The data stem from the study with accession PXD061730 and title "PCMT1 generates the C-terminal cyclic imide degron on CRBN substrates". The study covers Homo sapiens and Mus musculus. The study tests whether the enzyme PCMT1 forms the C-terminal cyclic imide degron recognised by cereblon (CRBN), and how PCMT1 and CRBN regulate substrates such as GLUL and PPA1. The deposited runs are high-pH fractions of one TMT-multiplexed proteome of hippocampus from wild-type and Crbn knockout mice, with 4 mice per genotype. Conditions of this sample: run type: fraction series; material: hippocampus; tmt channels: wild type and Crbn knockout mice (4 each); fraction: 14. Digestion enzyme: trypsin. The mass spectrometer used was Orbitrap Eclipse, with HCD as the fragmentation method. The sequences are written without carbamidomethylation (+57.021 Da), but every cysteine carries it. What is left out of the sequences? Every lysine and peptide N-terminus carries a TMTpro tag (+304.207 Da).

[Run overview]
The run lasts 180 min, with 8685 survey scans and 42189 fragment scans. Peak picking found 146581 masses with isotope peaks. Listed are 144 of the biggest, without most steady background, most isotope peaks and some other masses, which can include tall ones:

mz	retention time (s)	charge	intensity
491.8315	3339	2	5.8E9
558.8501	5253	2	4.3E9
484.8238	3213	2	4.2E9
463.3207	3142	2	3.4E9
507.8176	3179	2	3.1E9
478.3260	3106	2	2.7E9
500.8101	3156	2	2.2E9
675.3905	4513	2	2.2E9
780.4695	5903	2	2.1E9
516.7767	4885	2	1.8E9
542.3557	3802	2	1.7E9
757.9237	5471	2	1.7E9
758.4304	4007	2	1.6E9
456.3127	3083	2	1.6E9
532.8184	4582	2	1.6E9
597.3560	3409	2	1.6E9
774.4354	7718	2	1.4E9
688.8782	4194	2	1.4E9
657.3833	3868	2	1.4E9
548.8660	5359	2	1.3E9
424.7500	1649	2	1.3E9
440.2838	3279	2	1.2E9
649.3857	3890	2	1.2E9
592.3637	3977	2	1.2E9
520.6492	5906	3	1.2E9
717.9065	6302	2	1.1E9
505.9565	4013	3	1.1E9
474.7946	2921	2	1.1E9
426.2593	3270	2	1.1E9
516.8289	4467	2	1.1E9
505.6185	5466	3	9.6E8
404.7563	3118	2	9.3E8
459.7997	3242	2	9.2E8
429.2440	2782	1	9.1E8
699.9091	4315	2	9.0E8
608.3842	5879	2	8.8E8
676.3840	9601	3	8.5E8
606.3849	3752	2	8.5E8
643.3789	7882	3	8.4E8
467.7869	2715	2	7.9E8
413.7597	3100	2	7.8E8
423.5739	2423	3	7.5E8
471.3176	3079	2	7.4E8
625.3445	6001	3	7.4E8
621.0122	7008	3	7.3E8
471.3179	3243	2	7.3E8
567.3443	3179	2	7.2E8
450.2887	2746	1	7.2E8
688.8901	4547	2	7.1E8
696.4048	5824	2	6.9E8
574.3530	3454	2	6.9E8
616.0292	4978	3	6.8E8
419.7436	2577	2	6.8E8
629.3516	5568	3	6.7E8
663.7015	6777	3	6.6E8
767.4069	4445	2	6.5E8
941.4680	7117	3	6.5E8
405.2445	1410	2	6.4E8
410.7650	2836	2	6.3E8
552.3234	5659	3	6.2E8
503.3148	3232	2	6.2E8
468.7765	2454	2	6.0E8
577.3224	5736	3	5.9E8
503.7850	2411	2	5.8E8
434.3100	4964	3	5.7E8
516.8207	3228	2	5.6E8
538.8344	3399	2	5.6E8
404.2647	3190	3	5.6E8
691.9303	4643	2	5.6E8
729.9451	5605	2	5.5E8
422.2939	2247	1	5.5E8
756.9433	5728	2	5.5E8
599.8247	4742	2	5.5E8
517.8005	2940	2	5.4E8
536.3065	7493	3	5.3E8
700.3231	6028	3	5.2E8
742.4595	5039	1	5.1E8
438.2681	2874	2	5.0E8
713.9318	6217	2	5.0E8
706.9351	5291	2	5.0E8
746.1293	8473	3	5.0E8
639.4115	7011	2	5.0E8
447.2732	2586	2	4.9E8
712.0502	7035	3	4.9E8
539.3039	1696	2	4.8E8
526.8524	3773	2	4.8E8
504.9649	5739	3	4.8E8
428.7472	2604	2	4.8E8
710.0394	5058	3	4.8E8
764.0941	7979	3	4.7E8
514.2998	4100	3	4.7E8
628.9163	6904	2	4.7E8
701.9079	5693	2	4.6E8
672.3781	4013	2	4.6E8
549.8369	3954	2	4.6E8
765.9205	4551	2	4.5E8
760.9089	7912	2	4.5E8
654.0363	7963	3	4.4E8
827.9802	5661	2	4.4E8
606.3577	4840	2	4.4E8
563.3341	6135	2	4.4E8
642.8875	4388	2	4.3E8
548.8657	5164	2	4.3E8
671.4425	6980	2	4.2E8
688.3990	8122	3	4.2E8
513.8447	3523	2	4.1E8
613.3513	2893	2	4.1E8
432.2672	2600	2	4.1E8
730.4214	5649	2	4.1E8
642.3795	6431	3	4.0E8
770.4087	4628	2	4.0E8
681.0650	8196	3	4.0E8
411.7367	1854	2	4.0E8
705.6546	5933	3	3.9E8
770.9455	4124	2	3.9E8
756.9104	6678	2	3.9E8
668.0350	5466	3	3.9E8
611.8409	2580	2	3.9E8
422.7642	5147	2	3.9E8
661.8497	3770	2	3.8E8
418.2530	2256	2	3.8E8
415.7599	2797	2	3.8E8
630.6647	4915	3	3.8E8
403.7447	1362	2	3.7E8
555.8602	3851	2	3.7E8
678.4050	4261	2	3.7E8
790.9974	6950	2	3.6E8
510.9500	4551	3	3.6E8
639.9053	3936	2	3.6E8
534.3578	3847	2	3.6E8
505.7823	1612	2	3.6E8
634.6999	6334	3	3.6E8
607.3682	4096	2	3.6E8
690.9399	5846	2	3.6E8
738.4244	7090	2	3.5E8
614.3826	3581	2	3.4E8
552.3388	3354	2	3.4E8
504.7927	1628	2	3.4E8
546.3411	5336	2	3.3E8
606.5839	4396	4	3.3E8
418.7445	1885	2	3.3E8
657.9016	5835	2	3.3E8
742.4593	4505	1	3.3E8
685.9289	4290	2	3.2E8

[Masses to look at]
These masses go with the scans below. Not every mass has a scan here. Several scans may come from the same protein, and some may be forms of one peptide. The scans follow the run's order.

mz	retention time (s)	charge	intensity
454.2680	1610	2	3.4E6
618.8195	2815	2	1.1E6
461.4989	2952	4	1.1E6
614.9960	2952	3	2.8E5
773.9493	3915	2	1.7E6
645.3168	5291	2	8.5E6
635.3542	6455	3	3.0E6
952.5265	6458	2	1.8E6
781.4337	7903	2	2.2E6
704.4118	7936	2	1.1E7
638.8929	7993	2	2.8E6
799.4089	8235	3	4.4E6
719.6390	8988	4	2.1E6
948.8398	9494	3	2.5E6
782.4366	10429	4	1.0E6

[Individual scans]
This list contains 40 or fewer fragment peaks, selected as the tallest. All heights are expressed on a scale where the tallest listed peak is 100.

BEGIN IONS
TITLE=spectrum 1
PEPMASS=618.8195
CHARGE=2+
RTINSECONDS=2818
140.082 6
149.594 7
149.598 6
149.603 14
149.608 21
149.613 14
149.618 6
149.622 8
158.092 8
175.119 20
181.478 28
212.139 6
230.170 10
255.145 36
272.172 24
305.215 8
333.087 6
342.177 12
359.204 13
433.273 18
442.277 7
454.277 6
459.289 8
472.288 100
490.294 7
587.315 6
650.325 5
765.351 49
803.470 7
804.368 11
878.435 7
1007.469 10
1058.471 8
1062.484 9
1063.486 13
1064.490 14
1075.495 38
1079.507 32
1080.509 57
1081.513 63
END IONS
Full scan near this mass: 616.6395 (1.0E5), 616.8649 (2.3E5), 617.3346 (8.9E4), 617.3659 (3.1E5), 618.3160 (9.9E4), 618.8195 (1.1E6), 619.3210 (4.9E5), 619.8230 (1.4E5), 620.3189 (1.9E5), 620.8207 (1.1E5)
Leading candidate: QGCDISPR [almost certain, 99%]
Peak assignments: 158.092 -> y1-NH3, 175.119 -> y1, 255.145 -> y2-NH3, 272.172 -> y2, 305.215 -> tag ion, 333.087 -> internal-GCD, 342.177 -> y3-NH3, 359.204 -> y3, 433.273 -> b1, 454.277 -> y4-H2O, 472.288 -> y4, 490.294 -> b2, 587.315 -> y5, 650.325 -> b3, 765.351 -> b4, 804.368 -> y7, 878.435 -> b5

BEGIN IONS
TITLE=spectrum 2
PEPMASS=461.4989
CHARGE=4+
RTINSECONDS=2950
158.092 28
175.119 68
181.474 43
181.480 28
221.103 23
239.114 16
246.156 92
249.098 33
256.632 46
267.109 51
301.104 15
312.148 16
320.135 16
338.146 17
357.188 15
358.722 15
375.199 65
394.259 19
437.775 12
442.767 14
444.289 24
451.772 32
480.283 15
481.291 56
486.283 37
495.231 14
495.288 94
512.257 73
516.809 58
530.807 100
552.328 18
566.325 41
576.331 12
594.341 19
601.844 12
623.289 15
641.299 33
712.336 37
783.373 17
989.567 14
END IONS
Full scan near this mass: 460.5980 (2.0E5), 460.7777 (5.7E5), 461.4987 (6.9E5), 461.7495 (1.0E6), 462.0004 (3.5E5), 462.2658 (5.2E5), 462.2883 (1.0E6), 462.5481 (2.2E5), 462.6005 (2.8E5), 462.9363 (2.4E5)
Leading candidate: RPASVSSAAAEHEAR [almost certain, 99%]
Peak assignments: 158.092 -> y1-NH3, 175.119 -> y1, 239.114 -> internal-EH-CO, 246.156 -> y2, 249.098 -> internal-EH-H2O, 256.632 -> y4(2+), 267.109 -> internal-EH, 312.148 -> y5-H2O(2+), 320.135 -> internal-AEH-H2O, 338.146 -> internal-AEH, 357.188 -> y3-H2O, 358.722 -> b4(2+), 375.199 -> y3, 442.767 -> b6-H2O(2+), 451.772 -> b6(2+), 486.283 -> b7-H2O(2+), 495.231 -> y4-NH3, 495.288 -> b7(2+), 512.257 -> y4, 530.807 -> b8(2+), 566.325 -> b9(2+), 601.844 -> b10(2+), 623.289 -> y5-H2O, 641.299 -> y5, 712.336 -> y6, 783.373 -> y7, 989.567 -> b7

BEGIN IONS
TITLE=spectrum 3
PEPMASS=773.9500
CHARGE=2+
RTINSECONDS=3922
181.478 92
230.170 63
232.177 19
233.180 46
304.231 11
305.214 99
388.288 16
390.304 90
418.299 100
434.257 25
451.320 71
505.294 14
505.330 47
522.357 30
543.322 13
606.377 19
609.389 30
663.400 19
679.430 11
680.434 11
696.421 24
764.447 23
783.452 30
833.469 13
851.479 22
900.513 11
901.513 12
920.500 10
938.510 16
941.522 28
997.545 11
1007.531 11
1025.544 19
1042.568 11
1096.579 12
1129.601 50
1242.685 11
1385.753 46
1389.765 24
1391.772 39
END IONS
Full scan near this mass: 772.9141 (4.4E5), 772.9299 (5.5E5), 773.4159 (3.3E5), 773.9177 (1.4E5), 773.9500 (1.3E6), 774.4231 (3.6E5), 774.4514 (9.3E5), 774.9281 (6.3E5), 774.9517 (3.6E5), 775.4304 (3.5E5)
Leading candidate: ISTGTSSSAK [almost certain, 99%]
Peak assignments: 305.214 -> tag ion, 390.304 -> a1, 418.299 -> b1, 451.320 -> y1, 505.330 -> b2, 522.357 -> y2, 606.377 -> b3, 609.389 -> y3, 663.400 -> b4, 696.421 -> y4, 764.447 -> b5, 783.452 -> y5, 833.469 -> b6-H2O, 851.479 -> b6, 920.500 -> b7-H2O, 938.510 -> b7, 941.522 -> y7, 997.545 -> a8, 1007.531 -> b8-H2O, 1025.544 -> b8, 1042.568 -> y8, 1096.579 -> b9, 1129.601 -> y9

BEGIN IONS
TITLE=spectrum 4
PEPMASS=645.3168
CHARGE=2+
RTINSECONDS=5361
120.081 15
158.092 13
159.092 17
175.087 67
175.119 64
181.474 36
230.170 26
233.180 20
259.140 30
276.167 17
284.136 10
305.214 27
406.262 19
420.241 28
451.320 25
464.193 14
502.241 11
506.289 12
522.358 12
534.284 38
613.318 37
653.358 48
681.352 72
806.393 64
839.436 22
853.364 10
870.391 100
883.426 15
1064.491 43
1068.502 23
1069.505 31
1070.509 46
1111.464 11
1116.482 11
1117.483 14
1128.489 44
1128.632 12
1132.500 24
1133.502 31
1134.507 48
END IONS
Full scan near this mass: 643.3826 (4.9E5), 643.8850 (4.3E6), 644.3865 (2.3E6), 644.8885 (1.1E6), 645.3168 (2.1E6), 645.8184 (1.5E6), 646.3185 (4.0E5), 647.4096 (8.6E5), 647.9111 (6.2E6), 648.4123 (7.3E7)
Leading candidate: DNFWM(ox)TR [highly likely, 90%] or DNFW(ox)MTR [less likely, 10%]
The fragments leave the site open.
Peak assignments for the leading candidate: 120.081 -> immonium F, 158.092 -> y1-NH3, 159.092 -> immonium W, 175.119 -> y1, 259.140 -> y2-NH3, 276.167 -> y2, 305.214 -> tag ion, 420.241 -> b1, 506.289 -> a2, 534.284 -> b2, 613.318 -> precursor-CH4SO(2+), 653.358 -> a3, 681.352 -> b3, 806.393 -> y6-CH4SO, 853.364 -> y6-NH3, 870.391 -> y6

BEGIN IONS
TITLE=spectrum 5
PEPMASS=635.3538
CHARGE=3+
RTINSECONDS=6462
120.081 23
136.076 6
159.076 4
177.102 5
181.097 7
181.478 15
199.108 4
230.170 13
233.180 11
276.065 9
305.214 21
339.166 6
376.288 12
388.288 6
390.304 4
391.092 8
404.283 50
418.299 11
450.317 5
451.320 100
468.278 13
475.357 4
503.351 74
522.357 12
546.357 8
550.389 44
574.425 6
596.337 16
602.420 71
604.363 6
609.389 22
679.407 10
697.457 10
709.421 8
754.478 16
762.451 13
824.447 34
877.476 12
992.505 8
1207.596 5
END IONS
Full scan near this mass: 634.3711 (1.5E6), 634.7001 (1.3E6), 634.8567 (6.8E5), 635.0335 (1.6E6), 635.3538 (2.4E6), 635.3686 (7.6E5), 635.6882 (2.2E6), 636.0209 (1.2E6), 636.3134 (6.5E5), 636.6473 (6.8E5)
Leading candidate: VVVCDN(deam)GTGFVK [almost certain, 99%]
Peak assignments: 120.081 -> immonium F, 159.076 -> internal-GT, 276.065 -> internal-CD, 305.214 -> tag ion, 376.288 -> a1, 391.092 -> internal-CDN(deam), 404.283 -> b1, 451.320 -> y1, 475.357 -> a2, 503.351 -> b2, 550.389 -> y2, 574.425 -> a3, 602.420 -> b3, 697.457 -> y3, 754.478 -> y4, 762.451 -> b4, 877.476 -> b5, 992.505 -> b6, 1207.596 -> b9

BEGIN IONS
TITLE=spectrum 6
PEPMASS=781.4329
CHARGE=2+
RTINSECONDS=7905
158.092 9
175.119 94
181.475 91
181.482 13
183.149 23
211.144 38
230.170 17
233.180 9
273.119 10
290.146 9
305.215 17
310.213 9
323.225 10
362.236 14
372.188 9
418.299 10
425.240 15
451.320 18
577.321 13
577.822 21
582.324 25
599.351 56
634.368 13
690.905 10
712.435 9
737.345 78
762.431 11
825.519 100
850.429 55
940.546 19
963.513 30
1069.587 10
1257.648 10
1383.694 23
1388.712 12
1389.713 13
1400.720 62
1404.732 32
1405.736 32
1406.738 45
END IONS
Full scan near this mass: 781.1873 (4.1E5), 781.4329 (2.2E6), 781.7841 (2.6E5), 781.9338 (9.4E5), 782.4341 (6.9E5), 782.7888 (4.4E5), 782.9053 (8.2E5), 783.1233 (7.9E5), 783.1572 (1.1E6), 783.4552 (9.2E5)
Leading candidate: GMEDLIPLVN(deam)R [almost certain, 99%]
Peak assignments: 158.092 -> y1-NH3, 175.119 -> y1, 183.149 -> internal-IP-CO, 211.144 -> internal-IP, 273.119 -> y2-NH3, 290.146 -> y2, 305.215 -> tag ion, 310.213 -> internal-PLV, 362.236 -> b1, 372.188 -> y3-NH3, 425.240 -> internal-PLVN(deam), 582.324 -> y5-NH3, 599.351 -> y5, 712.435 -> y6, 737.345 -> b4, 825.519 -> y7, 850.429 -> b5, 940.546 -> y8, 963.513 -> b6, 1069.587 -> y9

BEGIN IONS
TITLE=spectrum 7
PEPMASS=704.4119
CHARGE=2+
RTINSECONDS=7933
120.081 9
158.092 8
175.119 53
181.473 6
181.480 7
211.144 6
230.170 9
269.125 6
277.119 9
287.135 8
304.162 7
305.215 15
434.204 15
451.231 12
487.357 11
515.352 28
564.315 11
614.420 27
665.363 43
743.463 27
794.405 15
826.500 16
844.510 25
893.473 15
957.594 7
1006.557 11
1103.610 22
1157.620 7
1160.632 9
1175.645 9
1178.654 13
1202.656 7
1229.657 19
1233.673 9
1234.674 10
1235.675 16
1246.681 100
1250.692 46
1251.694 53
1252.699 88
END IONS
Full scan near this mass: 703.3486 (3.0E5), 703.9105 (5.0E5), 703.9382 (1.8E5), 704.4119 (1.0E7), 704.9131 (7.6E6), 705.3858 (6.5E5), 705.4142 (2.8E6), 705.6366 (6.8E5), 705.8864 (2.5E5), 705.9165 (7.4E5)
Leading candidate: PLVETIFER [almost certain, 99%]
Peak assignments: 120.081 -> immonium F, 158.092 -> y1-NH3, 175.119 -> y1, 277.119 -> internal-FE, 287.135 -> y2-NH3, 304.162 -> y2, 305.215 -> tag ion, 434.204 -> y3-NH3, 451.231 -> y3, 487.357 -> a2, 515.352 -> b2, 564.315 -> y4, 614.420 -> b3, 665.363 -> y5, 743.463 -> b4, 794.405 -> y6, 826.500 -> b5-H2O, 844.510 -> b5, 893.473 -> y7, 957.594 -> b6, 1006.557 -> y8

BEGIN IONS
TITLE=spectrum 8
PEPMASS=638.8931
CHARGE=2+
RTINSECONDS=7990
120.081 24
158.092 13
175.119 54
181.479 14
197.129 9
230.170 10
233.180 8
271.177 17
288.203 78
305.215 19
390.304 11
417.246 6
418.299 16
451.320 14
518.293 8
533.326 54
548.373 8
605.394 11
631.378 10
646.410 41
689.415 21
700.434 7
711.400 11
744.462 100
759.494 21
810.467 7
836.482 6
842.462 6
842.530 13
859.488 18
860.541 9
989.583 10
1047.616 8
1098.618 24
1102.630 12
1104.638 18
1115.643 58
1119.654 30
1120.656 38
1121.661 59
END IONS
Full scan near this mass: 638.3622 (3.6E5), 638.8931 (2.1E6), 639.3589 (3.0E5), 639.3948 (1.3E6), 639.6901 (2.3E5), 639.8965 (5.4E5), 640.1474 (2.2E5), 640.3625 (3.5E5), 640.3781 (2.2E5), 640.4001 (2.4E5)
Leading candidate: IDILTELR [almost certain, 99%]
Peak assignments: 158.092 -> y1-NH3, 175.119 -> y1, 271.177 -> y2-NH3, 288.203 -> y2, 305.215 -> tag ion, 390.304 -> a1, 417.246 -> y3, 418.299 -> b1, 518.293 -> y4, 533.326 -> b2, 631.378 -> y5, 646.410 -> b3, 744.462 -> y6, 759.494 -> b4, 842.462 -> y7-NH3, 842.530 -> b5-H2O, 859.488 -> y7, 860.541 -> b5, 989.583 -> b6

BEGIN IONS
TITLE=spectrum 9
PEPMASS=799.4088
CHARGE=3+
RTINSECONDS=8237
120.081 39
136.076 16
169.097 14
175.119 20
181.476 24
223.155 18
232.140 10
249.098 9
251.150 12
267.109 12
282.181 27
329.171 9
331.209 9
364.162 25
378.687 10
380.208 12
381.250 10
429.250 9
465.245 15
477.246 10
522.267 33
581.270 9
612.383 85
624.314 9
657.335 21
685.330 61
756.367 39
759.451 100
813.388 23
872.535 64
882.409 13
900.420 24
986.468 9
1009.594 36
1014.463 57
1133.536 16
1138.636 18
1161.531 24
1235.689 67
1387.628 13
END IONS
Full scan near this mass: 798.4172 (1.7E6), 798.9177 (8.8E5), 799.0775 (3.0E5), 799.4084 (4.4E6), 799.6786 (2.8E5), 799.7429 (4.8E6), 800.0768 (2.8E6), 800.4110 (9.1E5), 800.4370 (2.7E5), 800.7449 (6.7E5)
Leading candidate: CGYAGSNFPEHIFPALVGR [almost certain, 99%]
Peak assignments: 120.081 -> immonium F, 136.076 -> immonium Y, 169.097 -> internal-PA, 175.119 -> y1, 223.155 -> internal-HI-CO, 232.140 -> y2, 249.098 -> internal-EH-H2O, 251.150 -> internal-HI, 267.109 -> internal-EH, 282.181 -> internal-PAL, 331.209 -> y3, 364.162 -> internal-PEH, 381.250 -> internal-PALV, 429.250 -> internal-IFPA, 465.245 -> b1, 477.246 -> internal-PEHI, 522.267 -> b2, 612.383 -> y6, 624.314 -> internal-PEHIF, 657.335 -> a3, 685.330 -> b3, 756.367 -> b4, 759.451 -> y7, 813.388 -> b5, 872.535 -> y8, 882.409 -> b6-H2O, 900.420 -> b6, 986.468 -> a7, 1009.594 -> y9, 1014.463 -> b7, 1133.536 -> a8, 1138.636 -> y10, 1161.531 -> b8, 1235.689 -> y11, 1387.628 -> b10

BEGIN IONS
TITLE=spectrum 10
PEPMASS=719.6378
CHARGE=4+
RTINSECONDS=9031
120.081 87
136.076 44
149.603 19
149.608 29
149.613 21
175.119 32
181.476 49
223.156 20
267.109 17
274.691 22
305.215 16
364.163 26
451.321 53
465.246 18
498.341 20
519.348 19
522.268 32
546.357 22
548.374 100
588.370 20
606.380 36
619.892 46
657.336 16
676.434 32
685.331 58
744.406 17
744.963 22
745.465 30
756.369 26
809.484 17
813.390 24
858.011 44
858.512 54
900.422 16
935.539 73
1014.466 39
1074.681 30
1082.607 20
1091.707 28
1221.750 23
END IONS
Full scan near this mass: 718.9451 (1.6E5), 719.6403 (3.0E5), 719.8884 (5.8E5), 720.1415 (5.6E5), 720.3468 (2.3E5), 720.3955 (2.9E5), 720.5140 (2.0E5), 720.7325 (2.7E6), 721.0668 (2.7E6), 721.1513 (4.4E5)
Relative to scan 9, the neutral mass is about 479.32 Da heavier. The peaks in common include scan 9's b1, b2, b3, b4, b5, b6, b7 and y1. Shifted by that mass: that scan's y6 to 1091.707 (y10 here).
Leading candidate: CGYAGSNFPEHIFPALVGRPIIR [almost certain, 99%]
Peak assignments: 120.081 -> immonium F, 136.076 -> immonium Y, 175.119 -> y1, 267.109 -> internal-EH, 305.215 -> tag ion, 364.163 -> internal-PEH, 465.246 -> b1, 498.341 -> y4, 522.268 -> b2, 546.357 -> y10(2+), 619.892 -> y11(2+), 657.336 -> a3, 676.434 -> y12(2+), 685.331 -> b3, 744.963 -> y13(2+), 745.465 -> y13(2+) iso1, 756.369 -> b4, 809.484 -> y14(2+), 813.390 -> b5, 858.011 -> y15(2+), 858.512 -> y15(2+) iso1, 900.422 -> b6, 1014.466 -> b7, 1074.681 -> y10-NH3, 1091.707 -> y10, 1221.750 -> y11-NH3

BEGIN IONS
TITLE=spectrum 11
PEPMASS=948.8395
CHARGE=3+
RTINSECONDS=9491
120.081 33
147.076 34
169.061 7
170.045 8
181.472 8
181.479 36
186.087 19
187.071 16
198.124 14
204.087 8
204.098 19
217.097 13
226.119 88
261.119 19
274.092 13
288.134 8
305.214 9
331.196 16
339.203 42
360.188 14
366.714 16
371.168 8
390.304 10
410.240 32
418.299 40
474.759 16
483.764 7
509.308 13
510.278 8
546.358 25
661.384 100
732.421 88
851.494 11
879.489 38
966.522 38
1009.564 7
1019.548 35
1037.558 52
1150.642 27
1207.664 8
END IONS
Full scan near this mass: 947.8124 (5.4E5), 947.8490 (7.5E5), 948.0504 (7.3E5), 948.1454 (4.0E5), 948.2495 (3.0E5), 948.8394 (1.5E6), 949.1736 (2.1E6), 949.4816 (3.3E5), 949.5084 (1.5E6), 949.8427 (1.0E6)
Leading candidate: LQDAFSAIGQNADLDLPQIAVVGGQ [almost certain, 99%]
Peak assignments: 120.081 -> immonium F, 147.076 -> y1, 186.087 -> y2-H2O, 187.071 -> y2-NH3, 198.124 -> internal-PQ-CO, 204.098 -> y2, 226.119 -> internal-PQ, 261.119 -> y3, 305.214 -> tag ion, 339.203 -> internal-LPQ, 360.188 -> y4, 371.168 -> internal-GQNA, 390.304 -> a1, 410.240 -> internal-PQIA, 418.299 -> b1, 509.308 -> internal-PQIAV, 546.358 -> b2, 661.384 -> b3, 732.421 -> b4, 851.494 -> a5, 879.489 -> b5, 966.522 -> b6, 1009.564 -> a7, 1019.548 -> b7-H2O, 1037.558 -> b7, 1150.642 -> b8, 1207.664 -> b9

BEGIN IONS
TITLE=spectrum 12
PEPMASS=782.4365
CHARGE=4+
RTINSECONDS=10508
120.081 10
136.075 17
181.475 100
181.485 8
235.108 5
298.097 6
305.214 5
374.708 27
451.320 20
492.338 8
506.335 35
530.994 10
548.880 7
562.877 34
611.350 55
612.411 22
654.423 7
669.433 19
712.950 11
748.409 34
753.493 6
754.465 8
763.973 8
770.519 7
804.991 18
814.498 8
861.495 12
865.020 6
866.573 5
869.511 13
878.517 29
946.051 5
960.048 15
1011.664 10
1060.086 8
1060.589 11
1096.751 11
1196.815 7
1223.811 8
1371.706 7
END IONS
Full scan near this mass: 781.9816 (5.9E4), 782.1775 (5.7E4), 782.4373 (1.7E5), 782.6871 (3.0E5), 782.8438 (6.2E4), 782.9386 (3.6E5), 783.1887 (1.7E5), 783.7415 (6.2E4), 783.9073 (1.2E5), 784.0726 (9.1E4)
Leading candidate: RPLVLQLVNSTTEYAEFLHCK [almost certain, 99%]
Peak assignments: 120.081 -> immonium F, 136.075 -> immonium Y, 235.108 -> internal-YA, 298.097 -> internal-HC, 305.214 -> tag ion, 374.708 -> y3(2+), 451.320 -> y1, 506.335 -> b6(2+), 562.877 -> b7(2+), 611.350 -> y2, 612.411 -> b8(2+), 654.423 -> b3-NH3, 669.433 -> b9(2+), 712.950 -> b10(2+), 748.409 -> y3, 753.493 -> b4-NH3, 754.465 -> b11-H2O(2+), 770.519 -> b4, 804.991 -> b12-H2O(2+), 861.495 -> y4, 866.573 -> b5-NH3, 869.511 -> b13-H2O(2+), 878.517 -> b13(2+), 960.048 -> b14(2+), 1011.664 -> b6, 1060.086 -> b16(2+), 1060.589 -> b16(2+) iso1, 1223.811 -> b8, 1371.706 -> y8

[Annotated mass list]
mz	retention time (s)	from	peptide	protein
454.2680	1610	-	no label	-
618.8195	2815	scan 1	QGCDISPR	Gria2 (or a close relative)
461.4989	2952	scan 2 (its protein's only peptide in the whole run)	RPASVSSAAAEHEAR	Irf2bp2 (rests on one peptide)
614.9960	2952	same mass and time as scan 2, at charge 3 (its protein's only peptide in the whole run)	RPASVSSAAAEHEAR	Irf2bp2 (rests on one peptide)
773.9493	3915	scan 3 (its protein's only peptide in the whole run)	ISTGTSSSAK	Specc1l (rests on one peptide)
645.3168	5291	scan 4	DNFWM(ox)TR (site uncertain)	Actr2
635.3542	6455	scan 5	VVVCDN(deam)GTGFVK	Actr2
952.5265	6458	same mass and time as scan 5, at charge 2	VVVCDN(deam)GTGFVK	Actr2
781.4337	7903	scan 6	GMEDLIPLVN(deam)R	Dnm1
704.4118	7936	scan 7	PLVETIFER	Kif2a
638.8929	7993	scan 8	IDILTELR	Kif2a
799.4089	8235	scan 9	CGYAGSNFPEHIFPALVGR	Actr2
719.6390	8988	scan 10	CGYAGSNFPEHIFPALVGRPIIR	Actr2
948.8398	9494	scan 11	LQDAFSAIGQNADLDLPQIAVVGGQ	Dnm1
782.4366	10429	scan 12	RPLVLQLVNSTTEYAEFLHCK	Dnm1

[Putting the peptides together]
- Scans 4, 5, 9 and 10: 4 peptides of Actin-related protein 2 (Actr2, P61161). These scans cover residues 8-42 and 369-375 of its 394 residues.
- Scans 6, 11 and 12: 3 peptides of Dynamin-1 (Dnm1, P39053). These scans cover residues 5-40 and 67-87 of its 867 residues.
- Scans 7 and 8: 2 peptides of Kinesin-like protein KIF2A (Kif2a, P28740). These scans cover residues 295-303 and 670-677 of its 705 residues.